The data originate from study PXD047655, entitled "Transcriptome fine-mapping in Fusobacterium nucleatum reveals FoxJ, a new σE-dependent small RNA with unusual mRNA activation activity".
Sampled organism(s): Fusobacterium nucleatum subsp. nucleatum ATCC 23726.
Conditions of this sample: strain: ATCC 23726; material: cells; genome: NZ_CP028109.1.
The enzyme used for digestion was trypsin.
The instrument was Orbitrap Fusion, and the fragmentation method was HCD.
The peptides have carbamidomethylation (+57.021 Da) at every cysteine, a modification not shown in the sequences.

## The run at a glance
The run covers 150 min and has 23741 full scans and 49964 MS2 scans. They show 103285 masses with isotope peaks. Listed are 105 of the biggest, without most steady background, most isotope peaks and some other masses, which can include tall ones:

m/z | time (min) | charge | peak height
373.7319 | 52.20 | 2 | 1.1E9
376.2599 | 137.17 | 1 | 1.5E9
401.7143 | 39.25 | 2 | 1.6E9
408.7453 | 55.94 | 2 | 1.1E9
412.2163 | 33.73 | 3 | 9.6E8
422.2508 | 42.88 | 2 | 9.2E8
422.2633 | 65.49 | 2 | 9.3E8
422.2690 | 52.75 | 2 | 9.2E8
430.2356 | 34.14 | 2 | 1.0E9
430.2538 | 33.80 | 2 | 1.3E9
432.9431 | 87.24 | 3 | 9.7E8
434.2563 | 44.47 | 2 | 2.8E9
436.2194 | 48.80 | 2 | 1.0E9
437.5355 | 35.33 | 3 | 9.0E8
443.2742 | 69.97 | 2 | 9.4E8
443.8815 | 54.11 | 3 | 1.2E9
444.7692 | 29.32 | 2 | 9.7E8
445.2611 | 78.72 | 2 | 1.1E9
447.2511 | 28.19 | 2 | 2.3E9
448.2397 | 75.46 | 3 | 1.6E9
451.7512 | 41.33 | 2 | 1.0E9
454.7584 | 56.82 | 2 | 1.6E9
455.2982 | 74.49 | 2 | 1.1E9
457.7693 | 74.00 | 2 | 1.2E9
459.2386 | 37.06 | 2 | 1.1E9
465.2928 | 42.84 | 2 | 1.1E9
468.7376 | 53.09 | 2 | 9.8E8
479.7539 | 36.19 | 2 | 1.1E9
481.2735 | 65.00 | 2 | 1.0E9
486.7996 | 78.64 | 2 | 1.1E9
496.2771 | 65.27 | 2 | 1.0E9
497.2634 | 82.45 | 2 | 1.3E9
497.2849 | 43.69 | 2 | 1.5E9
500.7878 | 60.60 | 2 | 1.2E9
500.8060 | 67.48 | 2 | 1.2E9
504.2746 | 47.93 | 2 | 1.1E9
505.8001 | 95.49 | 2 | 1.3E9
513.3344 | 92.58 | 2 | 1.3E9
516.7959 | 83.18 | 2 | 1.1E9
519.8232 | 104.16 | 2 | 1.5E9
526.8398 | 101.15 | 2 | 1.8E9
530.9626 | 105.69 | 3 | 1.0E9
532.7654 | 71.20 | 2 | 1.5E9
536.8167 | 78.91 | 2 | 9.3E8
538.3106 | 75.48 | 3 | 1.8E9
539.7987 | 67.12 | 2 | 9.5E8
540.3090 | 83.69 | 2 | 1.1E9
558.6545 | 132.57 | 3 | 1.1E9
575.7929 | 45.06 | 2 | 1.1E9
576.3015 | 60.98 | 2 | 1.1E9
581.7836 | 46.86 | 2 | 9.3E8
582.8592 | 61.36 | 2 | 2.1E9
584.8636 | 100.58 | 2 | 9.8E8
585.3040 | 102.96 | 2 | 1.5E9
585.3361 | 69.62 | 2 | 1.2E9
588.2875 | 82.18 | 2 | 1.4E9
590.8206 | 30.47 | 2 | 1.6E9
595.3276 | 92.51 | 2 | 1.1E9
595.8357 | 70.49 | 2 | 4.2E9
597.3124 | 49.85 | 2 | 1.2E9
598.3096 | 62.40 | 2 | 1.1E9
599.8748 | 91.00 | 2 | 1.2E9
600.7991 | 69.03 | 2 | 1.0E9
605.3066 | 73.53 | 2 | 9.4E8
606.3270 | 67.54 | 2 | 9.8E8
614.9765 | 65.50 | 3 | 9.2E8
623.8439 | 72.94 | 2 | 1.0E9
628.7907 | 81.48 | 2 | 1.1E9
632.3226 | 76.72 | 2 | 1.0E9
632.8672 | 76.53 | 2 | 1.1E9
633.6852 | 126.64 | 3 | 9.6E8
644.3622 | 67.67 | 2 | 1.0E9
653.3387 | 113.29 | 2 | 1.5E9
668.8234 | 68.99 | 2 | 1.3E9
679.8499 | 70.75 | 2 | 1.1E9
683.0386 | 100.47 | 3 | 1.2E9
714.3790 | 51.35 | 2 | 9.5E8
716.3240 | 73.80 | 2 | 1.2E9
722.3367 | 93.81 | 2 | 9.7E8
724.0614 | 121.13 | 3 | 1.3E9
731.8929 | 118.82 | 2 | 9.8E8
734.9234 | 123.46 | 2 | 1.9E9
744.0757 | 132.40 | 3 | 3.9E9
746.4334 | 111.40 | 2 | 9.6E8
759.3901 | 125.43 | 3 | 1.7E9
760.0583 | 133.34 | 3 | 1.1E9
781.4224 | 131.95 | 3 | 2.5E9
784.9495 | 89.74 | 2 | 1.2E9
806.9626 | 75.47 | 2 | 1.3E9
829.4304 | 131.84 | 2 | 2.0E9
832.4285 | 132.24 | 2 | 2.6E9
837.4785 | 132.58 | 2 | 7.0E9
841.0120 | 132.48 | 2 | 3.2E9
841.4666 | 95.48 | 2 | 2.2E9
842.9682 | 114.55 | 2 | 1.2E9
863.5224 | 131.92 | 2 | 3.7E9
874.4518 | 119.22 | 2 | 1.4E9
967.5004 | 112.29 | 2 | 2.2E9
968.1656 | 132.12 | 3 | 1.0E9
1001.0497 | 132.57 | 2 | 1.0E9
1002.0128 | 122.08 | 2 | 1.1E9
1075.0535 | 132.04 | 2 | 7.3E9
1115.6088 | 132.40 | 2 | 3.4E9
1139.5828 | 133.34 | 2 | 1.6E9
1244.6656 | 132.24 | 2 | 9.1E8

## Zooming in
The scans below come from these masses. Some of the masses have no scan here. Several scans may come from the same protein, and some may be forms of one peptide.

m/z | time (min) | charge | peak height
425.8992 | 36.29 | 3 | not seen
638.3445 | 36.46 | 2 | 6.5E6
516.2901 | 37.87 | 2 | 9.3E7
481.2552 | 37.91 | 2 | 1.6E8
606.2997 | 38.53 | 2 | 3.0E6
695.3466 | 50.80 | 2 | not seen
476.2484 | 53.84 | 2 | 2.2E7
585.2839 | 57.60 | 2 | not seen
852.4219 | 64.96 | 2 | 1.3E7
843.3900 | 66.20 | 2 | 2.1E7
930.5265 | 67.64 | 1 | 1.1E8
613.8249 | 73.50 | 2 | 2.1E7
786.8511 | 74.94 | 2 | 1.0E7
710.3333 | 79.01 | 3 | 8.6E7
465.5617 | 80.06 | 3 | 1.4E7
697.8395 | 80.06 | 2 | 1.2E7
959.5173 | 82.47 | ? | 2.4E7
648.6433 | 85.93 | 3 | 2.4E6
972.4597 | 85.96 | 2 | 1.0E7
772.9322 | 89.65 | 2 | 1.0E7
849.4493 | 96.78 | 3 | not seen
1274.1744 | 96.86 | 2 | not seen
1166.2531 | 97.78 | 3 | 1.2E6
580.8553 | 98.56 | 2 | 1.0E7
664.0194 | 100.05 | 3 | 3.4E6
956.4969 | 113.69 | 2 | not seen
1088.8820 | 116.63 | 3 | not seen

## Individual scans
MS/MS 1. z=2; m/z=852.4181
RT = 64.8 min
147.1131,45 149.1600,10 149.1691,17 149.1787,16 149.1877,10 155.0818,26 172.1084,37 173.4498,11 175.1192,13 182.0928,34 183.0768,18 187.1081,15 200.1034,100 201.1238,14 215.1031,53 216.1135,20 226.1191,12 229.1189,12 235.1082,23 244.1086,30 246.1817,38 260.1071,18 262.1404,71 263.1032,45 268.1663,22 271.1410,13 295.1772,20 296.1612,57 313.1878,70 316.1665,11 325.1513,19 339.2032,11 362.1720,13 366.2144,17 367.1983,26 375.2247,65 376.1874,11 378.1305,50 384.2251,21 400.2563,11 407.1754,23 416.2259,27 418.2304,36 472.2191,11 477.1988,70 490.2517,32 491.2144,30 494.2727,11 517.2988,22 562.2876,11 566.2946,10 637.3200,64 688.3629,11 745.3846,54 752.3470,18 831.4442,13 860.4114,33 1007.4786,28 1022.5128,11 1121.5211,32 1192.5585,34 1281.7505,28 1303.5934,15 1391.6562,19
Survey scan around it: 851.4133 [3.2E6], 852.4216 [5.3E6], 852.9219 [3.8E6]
Peak annotations: y1 147.1131 | y2 246.1817 | y4 418.2304 | y5 517.2988 | y7 688.3629 | y8 745.3846 | y9 860.4114 | y10 1007.4786 | y11 1121.5211 | y12 1192.5585 | y14 1391.6562 | b2 200.1034 | b3 313.1878 | b4 384.2251 | y13-NH3 1303.5934 | b2-H2O 182.0928 | b2-NH3 183.0768 | b3-H2O 295.1772 | b3-NH3 296.1612 | b4-H2O 366.2144 | b4-NH3 367.1983 | b5-H2O 494.2727 | b6-NH3 566.2946 | a2 172.1084 | int. DV-CO 187.1081 | int. DV 215.1031 | int. FD-CO 235.1082 | int. FD 263.1032 | int. AQA 271.1410
Peptide matches:
#1 QAIAQANFDGGNVGDVK (confidence 0.99)
Protein: Autotransporter domain-containing protein (C7Y58_02630, A0ABN5J2N5)

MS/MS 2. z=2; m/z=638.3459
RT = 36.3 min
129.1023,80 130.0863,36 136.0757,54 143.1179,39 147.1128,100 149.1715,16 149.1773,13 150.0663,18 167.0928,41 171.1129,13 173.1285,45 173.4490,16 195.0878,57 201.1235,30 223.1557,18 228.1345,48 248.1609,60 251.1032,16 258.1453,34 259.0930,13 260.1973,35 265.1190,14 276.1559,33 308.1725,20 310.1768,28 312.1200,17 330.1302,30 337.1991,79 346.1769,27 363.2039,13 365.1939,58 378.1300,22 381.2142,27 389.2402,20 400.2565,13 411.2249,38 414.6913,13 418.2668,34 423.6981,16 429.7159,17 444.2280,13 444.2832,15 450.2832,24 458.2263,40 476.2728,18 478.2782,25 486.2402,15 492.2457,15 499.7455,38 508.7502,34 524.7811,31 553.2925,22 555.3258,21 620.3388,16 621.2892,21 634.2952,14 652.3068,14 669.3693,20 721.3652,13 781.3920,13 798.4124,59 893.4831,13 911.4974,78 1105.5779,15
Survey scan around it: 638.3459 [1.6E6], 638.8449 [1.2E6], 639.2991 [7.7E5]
Peak annotations: y1 147.1128 | y2 260.1973 | y4 418.2668 | y5 555.3258 | y6 669.3693 | y7 798.4124 | y8 911.4974 | y9²⁺ 524.7811 | y10 1105.5779 | y10²⁺ 553.2925 | b2 171.1129 | b3 228.1345 | b4 365.1939 | b5 478.2782 | b7 721.3652 | b8²⁺ 429.7159 | b9²⁺ 458.2263 | b10²⁺ 508.7502 | y1-H2O 129.1023 | y1-NH3 130.0863 | y4-H2O 400.2565 | y7-NH3 781.3920 | y8-H2O 893.4831 | b10-H2O²⁺ 499.7455 | a2 143.1179 | a4 337.1991 | a5 450.2832 | int. GH-CO 167.0928 | int. GH 195.0878 | int. LGH 308.1725
Peptide matches:
#1 GLGHIENHGTIK (confidence 0.99)
Protein: Autotransporter domain-containing protein (C7Y58_02630, A0ABN5J2N5)

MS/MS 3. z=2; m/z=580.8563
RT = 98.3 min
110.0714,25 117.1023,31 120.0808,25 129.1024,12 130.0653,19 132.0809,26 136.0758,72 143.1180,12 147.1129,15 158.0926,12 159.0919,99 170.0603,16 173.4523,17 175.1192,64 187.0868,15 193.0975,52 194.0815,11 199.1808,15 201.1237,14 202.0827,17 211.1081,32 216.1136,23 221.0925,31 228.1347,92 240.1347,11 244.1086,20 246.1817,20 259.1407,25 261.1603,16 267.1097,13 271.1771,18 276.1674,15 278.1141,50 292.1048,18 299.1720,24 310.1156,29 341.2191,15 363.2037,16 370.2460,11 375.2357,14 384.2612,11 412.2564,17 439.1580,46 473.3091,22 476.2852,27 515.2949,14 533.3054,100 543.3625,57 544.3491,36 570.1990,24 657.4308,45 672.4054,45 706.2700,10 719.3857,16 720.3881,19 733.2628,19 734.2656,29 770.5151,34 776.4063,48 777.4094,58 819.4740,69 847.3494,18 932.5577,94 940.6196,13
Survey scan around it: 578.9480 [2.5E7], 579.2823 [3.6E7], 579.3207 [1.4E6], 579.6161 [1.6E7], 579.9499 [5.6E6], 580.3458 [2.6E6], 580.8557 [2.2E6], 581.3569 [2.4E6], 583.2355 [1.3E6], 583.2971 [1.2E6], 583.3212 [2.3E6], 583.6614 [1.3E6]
Peak annotations: y1 147.1129 | y2 246.1817 | y5 473.3091 | y6 544.3491 | y7 657.4308 | y8 770.5151 | y10 940.6196 | b2 221.0925 | b3 278.1141 | y1-H2O 129.1024 | a2 193.0975 | int. GGI 228.1347 | int. IAGG 299.1720 | immonium Y 136.0758
Peptide matches:
#1 GYGLLIAGGIVK (confidence 0.99)
Protein: Autotransporter domain-containing protein (C7Y58_02630, A0ABN5J2N5)

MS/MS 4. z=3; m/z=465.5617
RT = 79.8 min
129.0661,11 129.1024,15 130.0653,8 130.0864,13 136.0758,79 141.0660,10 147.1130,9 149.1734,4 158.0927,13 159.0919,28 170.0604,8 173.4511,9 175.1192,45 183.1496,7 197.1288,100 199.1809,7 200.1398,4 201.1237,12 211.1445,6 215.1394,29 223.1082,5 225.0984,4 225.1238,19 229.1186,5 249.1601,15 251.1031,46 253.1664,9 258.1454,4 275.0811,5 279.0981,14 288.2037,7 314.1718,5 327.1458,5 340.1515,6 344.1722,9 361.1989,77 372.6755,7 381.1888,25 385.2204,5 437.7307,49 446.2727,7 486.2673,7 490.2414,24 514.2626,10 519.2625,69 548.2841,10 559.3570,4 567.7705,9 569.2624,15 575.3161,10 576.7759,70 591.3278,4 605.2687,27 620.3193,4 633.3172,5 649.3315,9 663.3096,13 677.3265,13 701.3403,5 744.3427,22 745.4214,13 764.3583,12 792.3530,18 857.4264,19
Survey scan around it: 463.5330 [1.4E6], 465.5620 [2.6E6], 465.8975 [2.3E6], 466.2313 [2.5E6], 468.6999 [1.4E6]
Peak annotations: y1 175.1192 | y2 361.1989 | y3 490.2414 | y4 605.2687 | y5²⁺ 381.1888 | y6²⁺ 437.7307 | y7²⁺ 519.2625 | y8²⁺ 576.7759 | y9²⁺ 633.3172 | y1-NH3 158.0927 | y2-NH3 344.1722 | y5-NH3 744.3427 | y5-NH3²⁺ 372.6755 | y6-NH3 857.4264 | y8-H2O²⁺ 567.7705 | b2-H2O 225.1238 | b3-H2O 340.1515 | a2 215.1394 | int. LD-CO 201.1237 | int. LD 229.1186 | int. DY-CO 251.1031 | int. DY 279.0981 | int. LRD 385.2204 | int. LRDE 514.2626 | int. DYLR 548.2841 | immonium Y 136.0758 | immonium W 159.0919
Peptide matches:
#1 ELDYLRDEWR (confidence 0.99)
Protein: Autotransporter domain-containing protein (C7Y58_02630, A0ABN5J2N5)

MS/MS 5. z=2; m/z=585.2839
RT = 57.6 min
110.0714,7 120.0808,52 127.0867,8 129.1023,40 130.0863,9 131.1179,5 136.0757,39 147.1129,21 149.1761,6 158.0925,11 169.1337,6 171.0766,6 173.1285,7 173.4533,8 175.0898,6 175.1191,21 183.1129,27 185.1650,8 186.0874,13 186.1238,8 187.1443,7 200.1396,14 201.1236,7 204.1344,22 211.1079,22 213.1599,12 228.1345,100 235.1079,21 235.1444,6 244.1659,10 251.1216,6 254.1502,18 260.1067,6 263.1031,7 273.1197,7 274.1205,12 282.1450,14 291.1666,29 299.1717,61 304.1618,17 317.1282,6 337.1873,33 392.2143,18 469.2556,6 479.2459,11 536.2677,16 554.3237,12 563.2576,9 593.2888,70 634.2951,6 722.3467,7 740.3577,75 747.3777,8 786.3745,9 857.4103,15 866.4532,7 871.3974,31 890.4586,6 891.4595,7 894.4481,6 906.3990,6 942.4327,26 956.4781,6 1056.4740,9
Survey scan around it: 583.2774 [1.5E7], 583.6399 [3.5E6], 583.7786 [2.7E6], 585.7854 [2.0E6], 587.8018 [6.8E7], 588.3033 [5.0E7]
Peak annotations: y1 147.1129 | y2 204.1344 | y3 291.1666 | y4 392.2143 | y5 479.2459 | y6 536.2677 | y7 593.2888 | y8 740.3577 | y9 871.3974 | y10 942.4327 | y11 1056.4740 | b2 228.1345 | b3 299.1717 | y1-H2O 129.1023 | y1-NH3 130.0863 | y2-H2O 186.1238 | y8-H2O 722.3467 | b2-NH3 211.1079 | b3-NH3 282.1450 | a2 200.1396 | int. NA-CO 158.0925 | int. NA 186.0874 | int. NAM 317.1282 | immonium F 120.0808
Peptide matches:
#1 LNAMFGGSTSGK (confidence 0.99)
Protein: Autotransporter domain-containing protein (C7Y58_02630, A0ABN5J2N5)

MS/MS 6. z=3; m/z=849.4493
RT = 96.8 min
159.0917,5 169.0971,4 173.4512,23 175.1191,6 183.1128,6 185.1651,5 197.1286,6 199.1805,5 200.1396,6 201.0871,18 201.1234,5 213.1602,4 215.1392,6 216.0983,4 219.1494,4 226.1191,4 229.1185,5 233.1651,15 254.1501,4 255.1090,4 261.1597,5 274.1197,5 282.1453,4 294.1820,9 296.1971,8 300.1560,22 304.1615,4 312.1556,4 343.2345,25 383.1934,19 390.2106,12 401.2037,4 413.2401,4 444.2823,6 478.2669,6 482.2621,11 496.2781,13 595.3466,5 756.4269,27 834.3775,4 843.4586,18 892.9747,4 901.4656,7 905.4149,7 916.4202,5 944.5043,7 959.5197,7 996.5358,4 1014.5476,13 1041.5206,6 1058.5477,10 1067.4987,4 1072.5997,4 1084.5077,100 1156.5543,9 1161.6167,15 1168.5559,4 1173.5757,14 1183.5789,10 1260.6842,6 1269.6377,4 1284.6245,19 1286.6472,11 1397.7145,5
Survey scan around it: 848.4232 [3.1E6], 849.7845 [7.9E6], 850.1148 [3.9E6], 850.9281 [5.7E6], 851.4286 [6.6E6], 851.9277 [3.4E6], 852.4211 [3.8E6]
Peak annotations: y3 343.2345 | y4 444.2823 | y7 756.4269 | y8 843.4586 | y9 944.5043 | y10 1058.5477 | y11 1173.5757 | b8 901.4656 | b9 1014.5476 | b10 1161.6167 | b11 1260.6842 | y10-NH3 1041.5206 | y11-NH3 1156.5543 | y12-NH3 1269.6377 | b9-H2O 996.5358
Peptide matches:
#1 LKLDENSTLFVLDNTSPNTTPVK (confidence 0.99)
Protein: Autotransporter domain-containing protein (C7Y58_02630, A0ABN5J2N5)
Likely co-fragmented peptide: EAVITVPAYFTDSQR/2 at m/z 848.93, with y1 175.1191 | b2 201.0871 | b3 300.1560 | y3 390.2106 | b4 413.2401 | y7 916.4202 | y9 1084.5077 | y10 1183.5789 | y11 1284.6245 | y12 1397.7145

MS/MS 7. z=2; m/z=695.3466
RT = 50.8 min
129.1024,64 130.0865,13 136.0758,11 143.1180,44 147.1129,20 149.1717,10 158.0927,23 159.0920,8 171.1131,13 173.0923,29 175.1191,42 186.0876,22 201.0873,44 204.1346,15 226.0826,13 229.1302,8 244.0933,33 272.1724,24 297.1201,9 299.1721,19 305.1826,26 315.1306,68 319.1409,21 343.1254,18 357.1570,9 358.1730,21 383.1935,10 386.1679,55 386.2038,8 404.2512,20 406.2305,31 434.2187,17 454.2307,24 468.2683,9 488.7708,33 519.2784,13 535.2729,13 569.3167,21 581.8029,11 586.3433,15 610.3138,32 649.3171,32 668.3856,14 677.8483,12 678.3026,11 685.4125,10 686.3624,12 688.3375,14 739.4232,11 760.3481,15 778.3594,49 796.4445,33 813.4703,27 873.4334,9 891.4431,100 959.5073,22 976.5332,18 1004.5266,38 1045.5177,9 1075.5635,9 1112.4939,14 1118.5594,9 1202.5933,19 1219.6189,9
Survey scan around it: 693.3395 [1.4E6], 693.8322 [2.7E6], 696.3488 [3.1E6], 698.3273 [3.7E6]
Peak annotations: y1 147.1129 | y2 204.1346 | y3 305.1826 | y4 406.2305 | y5 535.2729 | y6 649.3171 | y7 778.3594 | y8 891.4431 | y9 1004.5266 | y10 1075.5635 | b2 201.0873 | b3 315.1306 | b4 386.1679 | y1-H2O 129.1024 | y1-NH3 130.0865 | y7-H2O 760.3481 | y8-H2O 873.4334 | b3-H2O 297.1201 | a2 173.0923 | a4 358.1730 | int. NA-CO 158.0927 | int. NA 186.0876 | int. EN-H2O 226.0826 | int. EN 244.0933 | int. NAI 299.1721
Peptide matches:
#1 AENAIIENETTGK (confidence 0.99)
Protein: Autotransporter domain-containing protein (C7Y58_02630, A0ABN5J2N5)
Likely co-fragmented peptide: GIGGEYGAVTGRPR/2 at m/z 695.37, with b2 171.1131 | y1 175.1191 | y2 272.1724 | y5 586.3433 | y6 685.4125 | y8 813.4703 | y9 976.5332 | b12 1118.5594 | y12 1219.6189

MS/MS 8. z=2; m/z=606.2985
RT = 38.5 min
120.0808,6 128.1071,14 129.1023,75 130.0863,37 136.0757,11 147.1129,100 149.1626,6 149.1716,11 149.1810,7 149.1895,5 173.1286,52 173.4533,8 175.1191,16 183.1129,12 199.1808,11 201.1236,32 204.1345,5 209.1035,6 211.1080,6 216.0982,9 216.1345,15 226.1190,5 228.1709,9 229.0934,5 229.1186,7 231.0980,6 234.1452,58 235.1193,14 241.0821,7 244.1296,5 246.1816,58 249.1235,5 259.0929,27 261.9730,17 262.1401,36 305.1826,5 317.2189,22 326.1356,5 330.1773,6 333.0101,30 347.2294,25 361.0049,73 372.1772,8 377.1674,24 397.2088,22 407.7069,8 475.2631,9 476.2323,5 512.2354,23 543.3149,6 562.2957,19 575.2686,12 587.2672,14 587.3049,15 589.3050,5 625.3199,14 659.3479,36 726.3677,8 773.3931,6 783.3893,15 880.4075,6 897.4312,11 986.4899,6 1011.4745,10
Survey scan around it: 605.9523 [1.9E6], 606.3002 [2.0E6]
Peak annotations: y1 147.1129 | y2 234.1452 | y3 397.2088 | y4 512.2354 | y5 625.3199 | y6 726.3677 | y7 783.3893 | y8 897.4312 | y9 1011.4745 | b2 201.1236 | y1-H2O 129.1023 | y1-NH3 130.0863 | y2-H2O 216.1345 | y8-NH3 880.4075 | b2-H2O 183.1129 | a2 173.1286 | immonium Y 136.0757
Peptide matches:
#1 VTNNGTIDYSK (confidence 0.99)
Protein: Autotransporter domain-containing protein (C7Y58_02630, A0ABN5J2N5)

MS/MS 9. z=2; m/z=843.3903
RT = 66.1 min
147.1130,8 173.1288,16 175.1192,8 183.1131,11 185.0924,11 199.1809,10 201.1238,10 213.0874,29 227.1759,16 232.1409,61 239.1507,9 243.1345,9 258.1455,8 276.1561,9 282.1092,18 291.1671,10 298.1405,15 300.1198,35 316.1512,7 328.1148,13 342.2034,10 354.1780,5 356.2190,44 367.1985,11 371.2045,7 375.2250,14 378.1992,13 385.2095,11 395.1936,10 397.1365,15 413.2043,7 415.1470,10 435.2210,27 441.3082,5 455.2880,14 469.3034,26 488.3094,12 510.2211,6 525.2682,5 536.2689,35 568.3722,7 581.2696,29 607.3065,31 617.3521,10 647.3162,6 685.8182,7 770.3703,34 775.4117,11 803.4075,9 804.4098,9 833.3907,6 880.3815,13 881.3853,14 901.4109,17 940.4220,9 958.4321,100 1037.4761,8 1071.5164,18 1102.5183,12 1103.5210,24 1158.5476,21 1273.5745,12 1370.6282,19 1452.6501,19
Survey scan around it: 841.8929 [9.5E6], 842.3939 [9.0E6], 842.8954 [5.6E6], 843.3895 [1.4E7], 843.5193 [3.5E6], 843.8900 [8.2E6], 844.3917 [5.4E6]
Peak annotations: y1 147.1130 | y3 291.1671 | y4 378.1992 | y5 435.2210 | y6 536.2689 | y7 607.3065 | y8 770.3703 | y9 901.4109 | y10 958.4321 | y11 1071.5164 | y12 1158.5476 | y13 1273.5745 | y14 1370.6282 | y14²⁺ 685.8182 | b2 201.1238 | b3 316.1512 | b4 413.2043 | y10-H2O 940.4220 | b2-H2O 183.1131 | b3-H2O 298.1405 | b4-H2O 395.1936 | b5-H2O 510.2211 | a2 173.1288 | a4 385.2095 | int. DP-CO 185.0924 | int. DP 213.0874 | int. SIG 258.1455 | int. PDS-H2O 282.1092 | int. PDS 300.1198 | int. DPD 328.1148 | int. DPDS 415.1470
Peptide matches:
#1 VTDPDSIGMYATGSGSK (confidence 0.99)
Protein: Autotransporter domain-containing protein (C7Y58_02630, A0ABN5J2N5)

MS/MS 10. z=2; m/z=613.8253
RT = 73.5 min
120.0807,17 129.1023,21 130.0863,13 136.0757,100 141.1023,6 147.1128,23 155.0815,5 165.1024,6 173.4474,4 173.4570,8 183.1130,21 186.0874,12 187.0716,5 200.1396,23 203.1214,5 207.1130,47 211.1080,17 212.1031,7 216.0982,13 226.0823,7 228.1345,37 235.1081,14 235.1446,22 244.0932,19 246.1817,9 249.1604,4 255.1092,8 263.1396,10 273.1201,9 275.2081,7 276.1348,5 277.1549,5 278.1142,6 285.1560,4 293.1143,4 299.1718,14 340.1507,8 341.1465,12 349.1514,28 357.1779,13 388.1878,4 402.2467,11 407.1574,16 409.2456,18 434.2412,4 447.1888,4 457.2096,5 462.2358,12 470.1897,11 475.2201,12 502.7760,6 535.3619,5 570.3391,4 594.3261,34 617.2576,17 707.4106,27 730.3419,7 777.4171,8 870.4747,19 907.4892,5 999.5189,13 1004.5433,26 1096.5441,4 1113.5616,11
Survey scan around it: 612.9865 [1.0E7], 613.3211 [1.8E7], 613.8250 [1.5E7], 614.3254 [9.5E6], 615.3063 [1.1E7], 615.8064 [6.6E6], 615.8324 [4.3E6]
Peak annotations: y1 147.1128 | y2 246.1817 | y3 409.2456 | y5 594.3261 | y6 707.4106 | y7 870.4747 | y8 999.5189 | y9 1113.5616 | b2 228.1345 | b3 357.1779 | y1-H2O 129.1023 | y1-NH3 130.0863 | y9-NH3 1096.5441 | b2-NH3 211.1080 | b3-NH3 340.1507 | a2 200.1396 | int. GQ 186.0874 | int. NE-CO 216.0982 | int. NE-H2O 226.0823 | int. YV-CO 235.1446 | int. NE 244.0932 | int. YL-CO 249.1604 | int. YV 263.1396 | int. YL 277.1549 | int. EY 293.1143 | int. LGQ 299.1718 | int. NEY 407.1574 | immonium Y 136.0757
Peptide matches:
#1 INEYLGQYVK (confidence 0.99)
Protein: Autotransporter domain-containing protein (C7Y58_02630, A0ABN5J2N5)
Likely co-fragmented peptide: AYNLGSQVPNEEFIKK/3 at m/z 612.99, with b2 235.1081 | y2 275.2081 | b3 349.1514 | b4 462.2358 | y4 535.3619 | y7 907.4892 | y8 1004.5433

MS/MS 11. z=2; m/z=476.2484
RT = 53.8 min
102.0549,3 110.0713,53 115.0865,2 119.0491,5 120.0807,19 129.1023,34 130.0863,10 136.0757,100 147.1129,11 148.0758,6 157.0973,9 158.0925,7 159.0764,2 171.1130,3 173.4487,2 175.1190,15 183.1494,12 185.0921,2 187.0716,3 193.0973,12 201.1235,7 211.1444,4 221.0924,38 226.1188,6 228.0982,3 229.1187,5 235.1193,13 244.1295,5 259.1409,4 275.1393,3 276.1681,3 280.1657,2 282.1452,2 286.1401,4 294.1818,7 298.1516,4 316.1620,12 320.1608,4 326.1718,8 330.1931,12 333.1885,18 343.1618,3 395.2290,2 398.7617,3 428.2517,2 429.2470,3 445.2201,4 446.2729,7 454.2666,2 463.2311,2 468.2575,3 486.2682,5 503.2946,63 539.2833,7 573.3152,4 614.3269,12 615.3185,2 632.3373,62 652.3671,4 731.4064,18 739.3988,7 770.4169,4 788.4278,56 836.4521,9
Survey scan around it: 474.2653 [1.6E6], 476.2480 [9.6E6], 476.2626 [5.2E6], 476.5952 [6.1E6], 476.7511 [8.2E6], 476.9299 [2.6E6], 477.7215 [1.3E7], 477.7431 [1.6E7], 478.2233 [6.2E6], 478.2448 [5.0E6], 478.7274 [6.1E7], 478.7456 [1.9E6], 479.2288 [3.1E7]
Peak annotations: y1 175.1190 | y2 276.1681 | y3 333.1885 | y4 446.2729 | y5 503.2946 | y6 632.3373 | y7 731.4064 | y8 788.4278 | b2 221.0924 | b3 320.1608 | y1-NH3 158.0925 | y2-NH3 259.1409 | y3-NH3 316.1620 | y4-NH3 429.2470 | y5-NH3 486.2682 | y6-H2O 614.3269 | y8-H2O 770.4169 | a2 193.0973 | int. GV-CO 129.1023 | int. GV 157.0973 | int. GT 159.0764 | int. GI 171.1130 | int. EG 187.0716 | int. VE-CO 201.1235 | int. VE 229.1187 | int. GVE 286.1401 | int. GVEG 343.1618 | immonium E 102.0549 | immonium Y 136.0757
Peptide matches:
#1 YGVEGIGTR (confidence 0.99)
Protein: Autotransporter domain-containing protein (C7Y58_02630, A0ABN5J2N5)

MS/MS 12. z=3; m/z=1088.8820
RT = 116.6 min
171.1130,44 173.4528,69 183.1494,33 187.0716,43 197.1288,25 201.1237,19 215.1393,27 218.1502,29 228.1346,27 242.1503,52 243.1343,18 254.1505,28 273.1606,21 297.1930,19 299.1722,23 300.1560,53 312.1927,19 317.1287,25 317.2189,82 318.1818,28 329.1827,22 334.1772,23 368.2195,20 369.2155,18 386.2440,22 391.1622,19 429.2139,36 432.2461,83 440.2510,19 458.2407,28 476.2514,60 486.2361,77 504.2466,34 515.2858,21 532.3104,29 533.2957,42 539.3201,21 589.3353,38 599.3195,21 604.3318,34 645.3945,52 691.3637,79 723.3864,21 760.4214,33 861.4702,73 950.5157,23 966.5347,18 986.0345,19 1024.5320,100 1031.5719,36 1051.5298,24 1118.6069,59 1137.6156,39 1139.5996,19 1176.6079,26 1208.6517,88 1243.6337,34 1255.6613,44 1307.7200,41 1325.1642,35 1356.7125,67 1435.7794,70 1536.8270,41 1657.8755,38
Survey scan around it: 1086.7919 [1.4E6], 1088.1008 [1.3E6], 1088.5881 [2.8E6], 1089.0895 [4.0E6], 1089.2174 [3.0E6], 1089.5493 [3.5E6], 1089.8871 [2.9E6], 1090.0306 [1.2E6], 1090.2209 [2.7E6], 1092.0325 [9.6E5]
Peak annotations: y2 218.1502 | y3 317.2189 | y5 532.3104 | y6 645.3945 | y7 760.4214 | y10 1031.5719 | y11 1118.6069 | y12 1255.6613 | y13 1356.7125 | y16 1657.8755 | b2 187.0716 | b3 300.1560 | b5 504.2466 | y2-NH3 201.1237 | y5-NH3 515.2858 | b4-H2O 429.2139 | b5-H2O 486.2361 | b6-H2O 599.3195 | a5 476.2514 | int. GAI 242.1503 | int. QVA 299.1722 | int. GIF 318.1818 | int. LSQ 329.1827 | int. GIY 334.1772
Peptide matches:
#1 EGIFGIYANNSEAGAISTITHSGTIDLSQVAK (confidence 0.90)
Protein: Autotransporter domain-containing protein (C7Y58_02630, A0ABN5J2N5)

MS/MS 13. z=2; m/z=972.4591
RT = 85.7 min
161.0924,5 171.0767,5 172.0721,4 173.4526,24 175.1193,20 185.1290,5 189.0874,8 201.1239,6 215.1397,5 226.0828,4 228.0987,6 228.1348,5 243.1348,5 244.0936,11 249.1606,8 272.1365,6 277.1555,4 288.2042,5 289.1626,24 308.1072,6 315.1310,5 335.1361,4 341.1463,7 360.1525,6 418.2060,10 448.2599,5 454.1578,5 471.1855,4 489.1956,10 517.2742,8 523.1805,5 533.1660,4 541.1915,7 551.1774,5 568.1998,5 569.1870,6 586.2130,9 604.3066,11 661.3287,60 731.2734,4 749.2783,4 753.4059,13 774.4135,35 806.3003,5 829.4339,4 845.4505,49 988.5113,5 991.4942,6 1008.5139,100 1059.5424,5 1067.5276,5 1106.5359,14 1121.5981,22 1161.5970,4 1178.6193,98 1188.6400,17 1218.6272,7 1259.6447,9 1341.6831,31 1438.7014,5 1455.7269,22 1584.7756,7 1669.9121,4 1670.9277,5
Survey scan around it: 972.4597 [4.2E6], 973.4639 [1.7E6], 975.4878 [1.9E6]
Peak annotations: y1 175.1193 | y2 289.1626 | y3 418.2060 | y4 517.2742 | y5 604.3066 | y6 661.3287 | y7 774.4135 | y8 845.4505 | y9 1008.5139 | y10 1121.5981 | y11 1178.6193 | y12 1341.6831 | y13 1455.7269 | y14 1584.7756 | b2 189.0874 | b4 360.1525 | b5 489.1956 | y2-NH3 272.1365 | y9-NH3 991.4942 | y11-NH3 1161.5970 | y13-NH3 1438.7014 | b2-H2O 171.0767 | b3-H2O 228.0987 | b5-H2O 471.1855 | b6-NH3 586.2130 | b7-NH3 749.2783 | b8-NH3 806.3003 | a2 161.0924 | int. GN 172.0721 | int. AL 185.1290 | int. NE-H2O 226.0828 | int. NE 244.0936 | int. IY-CO 249.1606 | int. IY 277.1555 | int. NYG 335.1361
Peptide matches:
#1 STGNENYGIYALGSVENR (confidence 0.99)
Protein: Autotransporter domain-containing protein (C7Y58_02630, A0ABN5J2N5)

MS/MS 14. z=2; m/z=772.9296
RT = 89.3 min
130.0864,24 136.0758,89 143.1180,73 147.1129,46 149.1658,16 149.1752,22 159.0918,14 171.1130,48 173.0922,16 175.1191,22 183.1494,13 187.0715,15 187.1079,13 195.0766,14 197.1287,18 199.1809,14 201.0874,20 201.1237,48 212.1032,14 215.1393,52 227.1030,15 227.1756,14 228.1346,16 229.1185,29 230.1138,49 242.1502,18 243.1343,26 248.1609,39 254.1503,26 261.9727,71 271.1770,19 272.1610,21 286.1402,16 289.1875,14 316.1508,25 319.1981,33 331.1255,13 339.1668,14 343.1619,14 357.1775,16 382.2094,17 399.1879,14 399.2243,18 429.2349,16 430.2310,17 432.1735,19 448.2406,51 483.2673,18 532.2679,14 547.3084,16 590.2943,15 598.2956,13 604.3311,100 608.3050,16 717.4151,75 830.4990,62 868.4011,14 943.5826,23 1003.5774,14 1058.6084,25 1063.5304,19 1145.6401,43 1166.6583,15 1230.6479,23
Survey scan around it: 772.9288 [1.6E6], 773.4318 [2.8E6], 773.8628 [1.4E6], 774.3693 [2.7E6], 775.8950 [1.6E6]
Peak annotations: y1 147.1129 | y2 248.1609 | y3 319.1981 | y4 448.2406 | y5 547.3084 | y6 604.3311 | y7 717.4151 | y8 830.4990 | y9 943.5826 | y10 1058.6084 | y11 1145.6401 | b2 171.1130 | b3 272.1610 | y1-NH3 130.0864 | y4-H2O 430.2310 | b3-H2O 254.1503 | b4-H2O 382.2094 | a2 143.1180 | int. AT 173.0922 | int. LT-H2O 197.1287 | int. II-CO 199.1809 | int. EA 201.0874 | int. DI-CO 201.1237 | int. TQ-H2O 212.1032 | int. LT 215.1393 | int. II 227.1756 | int. DI 229.1185 | int. TQ 230.1138 | int. GVE 286.1402 | int. SDI 316.1508 | int. QSD 331.1255 | int. GVEA 357.1775 | int. IGVE 399.2243 | int. SDII 429.2349 | int. TQSD 432.1735
Peptide matches:
#1 GLTQSDIIIGVEATK (confidence 0.50)
#2 GLTQSDLIIGVEATK (confidence 0.50)
Protein: Autotransporter domain-containing protein (C7Y58_02630, A0ABN5J2N5)

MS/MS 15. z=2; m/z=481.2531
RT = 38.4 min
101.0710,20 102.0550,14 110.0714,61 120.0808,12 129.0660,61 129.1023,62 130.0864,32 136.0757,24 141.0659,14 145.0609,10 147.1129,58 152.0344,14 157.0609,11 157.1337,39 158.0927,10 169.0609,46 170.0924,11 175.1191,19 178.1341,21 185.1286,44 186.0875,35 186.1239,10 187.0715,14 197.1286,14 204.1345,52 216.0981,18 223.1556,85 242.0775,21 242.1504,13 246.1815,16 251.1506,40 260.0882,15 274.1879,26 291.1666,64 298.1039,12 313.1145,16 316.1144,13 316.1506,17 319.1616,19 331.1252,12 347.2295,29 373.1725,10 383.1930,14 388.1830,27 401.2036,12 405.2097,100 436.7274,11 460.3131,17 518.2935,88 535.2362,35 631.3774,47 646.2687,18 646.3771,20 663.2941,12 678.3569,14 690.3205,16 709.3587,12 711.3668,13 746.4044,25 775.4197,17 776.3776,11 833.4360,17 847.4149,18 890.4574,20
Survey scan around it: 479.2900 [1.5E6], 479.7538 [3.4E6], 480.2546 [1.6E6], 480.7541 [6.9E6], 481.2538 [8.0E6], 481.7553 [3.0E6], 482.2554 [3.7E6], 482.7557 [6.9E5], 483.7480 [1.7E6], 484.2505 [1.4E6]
Peak annotations: y1 147.1129 | y2 204.1345 | y3 291.1666 | y4 405.2097 | y5 518.2935 | y6 631.3774 | y7 746.4044 | y8 833.4360 | y9 890.4574 | b2 129.0660 | b3 216.0981 | b4 331.1252 | y1-H2O 129.1023 | y1-NH3 130.0864 | y2-H2O 186.1239 | y4-NH3 388.1830 | y9-H2O²⁺ 436.7274 | b4-H2O 313.1145 | a2 101.0710 | int. GSD-H2O 242.0775 | int. GSD 260.0882 | int. SDL 316.1506 | int. GSDL 373.1725
Peptide matches:
#1 AGSDLINSGK (confidence 0.99)
Protein: Autotransporter domain-containing protein (C7Y58_02630, A0ABN5J2N5)

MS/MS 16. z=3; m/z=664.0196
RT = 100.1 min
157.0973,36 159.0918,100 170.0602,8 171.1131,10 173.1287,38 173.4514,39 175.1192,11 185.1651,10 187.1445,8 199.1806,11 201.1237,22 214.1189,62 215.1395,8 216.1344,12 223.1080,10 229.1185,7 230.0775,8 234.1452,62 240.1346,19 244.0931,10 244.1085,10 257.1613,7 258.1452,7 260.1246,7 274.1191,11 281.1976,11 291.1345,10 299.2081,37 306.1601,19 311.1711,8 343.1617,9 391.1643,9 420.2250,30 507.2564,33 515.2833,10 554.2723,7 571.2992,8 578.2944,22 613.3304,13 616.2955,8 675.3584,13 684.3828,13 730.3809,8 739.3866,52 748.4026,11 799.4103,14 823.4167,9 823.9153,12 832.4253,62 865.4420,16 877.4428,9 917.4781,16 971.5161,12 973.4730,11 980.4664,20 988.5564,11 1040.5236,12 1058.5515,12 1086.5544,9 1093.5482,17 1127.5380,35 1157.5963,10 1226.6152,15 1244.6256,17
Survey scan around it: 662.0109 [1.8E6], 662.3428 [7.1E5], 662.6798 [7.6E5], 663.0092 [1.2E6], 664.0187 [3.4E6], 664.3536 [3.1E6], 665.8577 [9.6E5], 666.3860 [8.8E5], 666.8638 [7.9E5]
Peak annotations: y2 234.1452 | y3 420.2250 | y4 507.2564 | y5 578.2944 | y8 865.4420 | y9 980.4664 | y10 1093.5482 | y12²⁺ 675.3584 | y14²⁺ 739.3866 | y15²⁺ 832.4253 | y17²⁺ 917.4781 | b2 157.0973 | b3 214.1189 | y2-H2O 216.1344 | y14-H2O²⁺ 730.3809 | y15-H2O²⁺ 823.4167 | y15-NH3²⁺ 823.9153 | int. GI 171.1131 | int. SL-CO 173.1287 | int. SL 201.1237 | int. ID 229.1185 | int. WG 244.1085 | int. NK(me) 257.1613 | int. SW 274.1191 | immonium W 159.0918
Peptide matches:
#1 GVGIWGANK(me)IDSSLASWSK (confidence 0.85)
Protein: Autotransporter domain-containing protein (C7Y58_02630, A0ABN5J2N5)

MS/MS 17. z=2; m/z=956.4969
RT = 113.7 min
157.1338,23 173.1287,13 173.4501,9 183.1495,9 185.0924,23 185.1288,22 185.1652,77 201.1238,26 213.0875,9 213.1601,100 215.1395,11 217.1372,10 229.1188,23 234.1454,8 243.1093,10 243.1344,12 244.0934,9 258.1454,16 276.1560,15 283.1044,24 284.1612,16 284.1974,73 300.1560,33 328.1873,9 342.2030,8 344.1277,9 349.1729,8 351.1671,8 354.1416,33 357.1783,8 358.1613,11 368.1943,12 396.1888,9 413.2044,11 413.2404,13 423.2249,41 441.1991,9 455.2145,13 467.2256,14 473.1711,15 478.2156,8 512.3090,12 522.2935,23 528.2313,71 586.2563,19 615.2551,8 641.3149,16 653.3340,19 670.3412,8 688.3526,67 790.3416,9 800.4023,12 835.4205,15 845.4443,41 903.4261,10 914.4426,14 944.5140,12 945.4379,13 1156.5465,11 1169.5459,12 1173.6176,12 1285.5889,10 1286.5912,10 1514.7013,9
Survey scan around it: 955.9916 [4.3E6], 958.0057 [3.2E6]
Peak annotations: none made
Peptide matches: unknown
Seems to contain ions of: VIAIDIENQNFMVFEK/2 at m/z 955.49, with b2 213.1601 | y2 276.1560 | b3 284.1974 | y3 423.2249 | b5 512.3090 | y4 522.2935 | y5 653.3340 | y6 800.4023 | y7 914.4426 | y9 1156.5465 | y10 1285.5889

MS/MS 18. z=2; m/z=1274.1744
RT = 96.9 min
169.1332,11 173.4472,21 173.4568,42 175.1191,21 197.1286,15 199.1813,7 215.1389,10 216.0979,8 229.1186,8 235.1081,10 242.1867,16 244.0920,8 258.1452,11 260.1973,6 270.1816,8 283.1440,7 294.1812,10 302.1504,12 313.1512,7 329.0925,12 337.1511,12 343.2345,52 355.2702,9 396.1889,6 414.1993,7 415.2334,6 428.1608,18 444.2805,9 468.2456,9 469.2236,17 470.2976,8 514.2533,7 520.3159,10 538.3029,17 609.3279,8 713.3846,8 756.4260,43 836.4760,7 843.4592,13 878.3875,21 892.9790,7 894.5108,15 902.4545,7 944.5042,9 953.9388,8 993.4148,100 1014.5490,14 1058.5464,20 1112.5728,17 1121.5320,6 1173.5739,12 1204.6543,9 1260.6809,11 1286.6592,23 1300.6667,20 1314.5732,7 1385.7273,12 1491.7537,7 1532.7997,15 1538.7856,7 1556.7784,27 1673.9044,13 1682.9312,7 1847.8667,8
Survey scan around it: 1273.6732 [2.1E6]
Peak annotations: y3 343.2345 | y4 444.2805 | y7 756.4260 | y8 843.4592 | y9 944.5042 | y10 1058.5464 | y11 1173.5739 | y12 1286.6592 | y13 1385.7273 | y14 1532.7997 | b2 242.1867 | b3 355.2702 | b4 470.2976 | b6 713.3846 | b9 1014.5490 | b11 1260.6809 | int. PNT 313.1512 | int. PNTT 414.1993
Peptide matches:
#1 LKLDENSTLFVLDNTSPNTTPVK at M+1 (confidence 0.99)
Protein: Autotransporter domain-containing protein (C7Y58_02630, A0ABN5J2N5)

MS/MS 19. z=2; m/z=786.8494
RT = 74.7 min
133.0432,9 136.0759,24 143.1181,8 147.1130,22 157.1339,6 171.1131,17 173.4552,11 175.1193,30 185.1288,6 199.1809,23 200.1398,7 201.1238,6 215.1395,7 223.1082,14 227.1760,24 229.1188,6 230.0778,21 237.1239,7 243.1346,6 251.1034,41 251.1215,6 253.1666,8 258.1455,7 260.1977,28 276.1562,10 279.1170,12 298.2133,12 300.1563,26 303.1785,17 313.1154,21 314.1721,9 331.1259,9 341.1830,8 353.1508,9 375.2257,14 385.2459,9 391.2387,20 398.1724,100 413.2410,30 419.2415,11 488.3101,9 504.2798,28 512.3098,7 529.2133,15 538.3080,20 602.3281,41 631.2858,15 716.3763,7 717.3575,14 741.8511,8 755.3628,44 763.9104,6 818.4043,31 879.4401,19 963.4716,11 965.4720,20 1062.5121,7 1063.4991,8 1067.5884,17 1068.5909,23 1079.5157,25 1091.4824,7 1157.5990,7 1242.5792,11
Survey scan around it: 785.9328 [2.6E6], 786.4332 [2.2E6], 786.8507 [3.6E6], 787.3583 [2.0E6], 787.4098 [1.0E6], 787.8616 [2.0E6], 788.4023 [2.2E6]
Peak annotations: y1 175.1193 | y2 303.1785 | y5 602.3281 | y6 717.3575 | y7 818.4043 | y8 965.4720 | y9 1079.5157 | y10 1242.5792 | b2 230.0778 | b3 331.1259 | b3-H2O 313.1154 | int. GLE 300.1563 | immonium Y 136.0759
Peptide matches:
#1 NDTYNFTDGLEQR (confidence 0.99)
Protein: Autotransporter domain-containing protein (C7Y58_02630, A0ABN5J2N5)

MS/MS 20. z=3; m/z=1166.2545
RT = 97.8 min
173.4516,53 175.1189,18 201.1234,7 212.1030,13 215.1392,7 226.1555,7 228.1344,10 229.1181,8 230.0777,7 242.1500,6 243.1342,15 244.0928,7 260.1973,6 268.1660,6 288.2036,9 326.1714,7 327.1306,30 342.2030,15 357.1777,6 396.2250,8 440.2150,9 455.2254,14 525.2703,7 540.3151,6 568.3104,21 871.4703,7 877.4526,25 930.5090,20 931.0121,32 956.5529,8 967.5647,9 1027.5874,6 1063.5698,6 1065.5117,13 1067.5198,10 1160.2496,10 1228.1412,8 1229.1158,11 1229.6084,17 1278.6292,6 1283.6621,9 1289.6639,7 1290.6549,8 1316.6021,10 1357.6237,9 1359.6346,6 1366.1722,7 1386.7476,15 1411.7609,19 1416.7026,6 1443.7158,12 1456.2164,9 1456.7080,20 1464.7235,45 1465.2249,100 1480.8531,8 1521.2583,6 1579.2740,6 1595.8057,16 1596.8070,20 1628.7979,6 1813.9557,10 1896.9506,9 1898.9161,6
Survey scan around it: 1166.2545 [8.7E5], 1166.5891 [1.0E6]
Peak annotations: y1 175.1189 | y2 288.2036 | y9 967.5647 | y17²⁺ 930.5090 | y22²⁺ 1229.1158 | y23²⁺ 1278.6292 | y27²⁺ 1464.7235 | y28²⁺ 1521.2583 | b2 226.1555 | b4 455.2254 | b5 568.3104 | y16-NH3²⁺ 871.4703 | y27-NH3²⁺ 1456.2164 | a5 540.3151 | parent-NH3³⁺ 1160.2496 | int. IGA 242.1500 | int. DIP 326.1714 | int. PND 327.1306 | int. PNDI 440.2150 | y17²⁺+i 931.0121 | y22²⁺+i 1229.6084 | y27-NH3²⁺+i 1456.7080 | y27²⁺+i 1465.2249
Peptide matches:
#1 KPNDIPTSSVGMYMDTSGINYTRPINNIGALR at M+1 (confidence 0.90)
Protein: Autotransporter domain-containing protein (C7Y58_02630, A0ABN5J2N5)

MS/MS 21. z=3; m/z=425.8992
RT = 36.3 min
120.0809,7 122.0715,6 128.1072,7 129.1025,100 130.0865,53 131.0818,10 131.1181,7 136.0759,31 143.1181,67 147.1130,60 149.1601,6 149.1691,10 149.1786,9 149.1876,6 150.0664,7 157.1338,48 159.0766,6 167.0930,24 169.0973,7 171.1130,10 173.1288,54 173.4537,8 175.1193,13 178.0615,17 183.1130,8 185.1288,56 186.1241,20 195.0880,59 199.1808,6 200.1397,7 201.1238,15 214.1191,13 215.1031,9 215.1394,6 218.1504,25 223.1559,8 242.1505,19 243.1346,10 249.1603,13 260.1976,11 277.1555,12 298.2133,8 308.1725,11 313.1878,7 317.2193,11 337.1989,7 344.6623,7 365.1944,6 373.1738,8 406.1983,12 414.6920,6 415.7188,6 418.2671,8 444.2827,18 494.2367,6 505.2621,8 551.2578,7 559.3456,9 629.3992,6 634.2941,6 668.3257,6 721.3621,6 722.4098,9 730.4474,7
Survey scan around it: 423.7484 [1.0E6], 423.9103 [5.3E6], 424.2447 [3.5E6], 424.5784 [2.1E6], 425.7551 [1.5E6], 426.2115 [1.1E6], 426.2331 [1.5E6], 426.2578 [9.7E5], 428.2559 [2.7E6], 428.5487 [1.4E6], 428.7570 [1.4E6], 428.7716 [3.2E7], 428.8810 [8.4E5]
Same neutral mass as scan 2, at another charge and at about the same time. Shared peaks include scan 2's b2, b4, b7, y1, y2 and y4.
Peak annotations: y1 147.1130 | y2 260.1976 | y4 418.2671 | b2 171.1130 | b4 365.1944 | b7 721.3621 | y1-H2O 129.1025 | y1-NH3 130.0865 | y4-NH3²⁺ 201.1238 | a2 143.1181 | a3 200.1397 | a4 337.1989 | int. LGH 308.1725 | int. HIEN 494.2367
Peptide matches:
#1 GLGHIENHGTIK (confidence 0.98)
Protein: Autotransporter domain-containing protein (C7Y58_02630, A0ABN5J2N5)

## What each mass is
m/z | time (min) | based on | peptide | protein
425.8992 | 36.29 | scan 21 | GLGHIENHGTIK | Autotransporter domain-containing protein (A0ABN5J2N5)
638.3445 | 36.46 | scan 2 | GLGHIENHGTIK | Autotransporter domain-containing protein (A0ABN5J2N5)
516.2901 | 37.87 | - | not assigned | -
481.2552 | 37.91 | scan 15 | AGSDLINSGK | Autotransporter domain-containing protein (A0ABN5J2N5)
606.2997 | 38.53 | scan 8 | VTNNGTIDYSK | Autotransporter domain-containing protein (A0ABN5J2N5)
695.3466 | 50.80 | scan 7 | AENAIIENETTGK | Autotransporter domain-containing protein (A0ABN5J2N5)
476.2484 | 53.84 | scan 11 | YGVEGIGTR | Autotransporter domain-containing protein (A0ABN5J2N5)
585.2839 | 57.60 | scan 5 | LNAMFGGSTSGK | Autotransporter domain-containing protein (A0ABN5J2N5)
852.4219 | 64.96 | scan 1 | QAIAQANFDGGNVGDVK | Autotransporter domain-containing protein (A0ABN5J2N5)
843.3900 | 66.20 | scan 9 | VTDPDSIGMYATGSGSK | Autotransporter domain-containing protein (A0ABN5J2N5)
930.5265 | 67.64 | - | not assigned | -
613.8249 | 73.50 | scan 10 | INEYLGQYVK | Autotransporter domain-containing protein (A0ABN5J2N5)
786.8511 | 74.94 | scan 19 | NDTYNFTDGLEQR | Autotransporter domain-containing protein (A0ABN5J2N5)
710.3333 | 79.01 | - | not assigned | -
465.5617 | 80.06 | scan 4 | ELDYLRDEWR | Autotransporter domain-containing protein (A0ABN5J2N5)
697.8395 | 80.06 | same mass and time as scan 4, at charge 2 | ELDYLRDEWR | Autotransporter domain-containing protein (A0ABN5J2N5)
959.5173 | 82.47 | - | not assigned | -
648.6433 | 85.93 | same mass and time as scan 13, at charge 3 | STGNENYGIYALGSVENR | Autotransporter domain-containing protein (A0ABN5J2N5)
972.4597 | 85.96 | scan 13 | STGNENYGIYALGSVENR | Autotransporter domain-containing protein (A0ABN5J2N5)
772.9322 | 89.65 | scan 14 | GLTQSDIIIGVEATK (I or L uncertain) | Autotransporter domain-containing protein (A0ABN5J2N5)
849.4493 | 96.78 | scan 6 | LKLDENSTLFVLDNTSPNTTPVK | Autotransporter domain-containing protein (A0ABN5J2N5)
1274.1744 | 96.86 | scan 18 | LKLDENSTLFVLDNTSPNTTPVK at M+1 | Autotransporter domain-containing protein (A0ABN5J2N5)
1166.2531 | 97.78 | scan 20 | KPNDIPTSSVGMYMDTSGINYTRPINNIGALR at M+1 | Autotransporter domain-containing protein (A0ABN5J2N5)
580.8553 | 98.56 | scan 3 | GYGLLIAGGIVK | Autotransporter domain-containing protein (A0ABN5J2N5)
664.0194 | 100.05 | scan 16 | GVGIWGANK(me)IDSSLASWSK | Autotransporter domain-containing protein (A0ABN5J2N5)
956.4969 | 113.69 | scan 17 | not assigned | -
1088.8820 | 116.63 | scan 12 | EGIFGIYANNSEAGAISTITHSGTIDLSQVAK | Autotransporter domain-containing protein (A0ABN5J2N5)

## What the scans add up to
- Scans 1, 2, 3, 4, 5, 6, 7, 8, 9, 10, 11, 12, 13, 14, 15, 16, 18, 19, 20 and 21: 18 peptides of Autotransporter domain-containing protein (C7Y58_02630, A0ABN5J2N5). These scans cover residues 962-973, 977-999, 1008-1017, 1083-1110, 1166-1184, 1201-1232, 1411-1420, 1454-1466, 1683-1700, 1772-1800, 1866-1877, 1947-1993, 2067-2088 and 2136-2145 of its 2429 residues.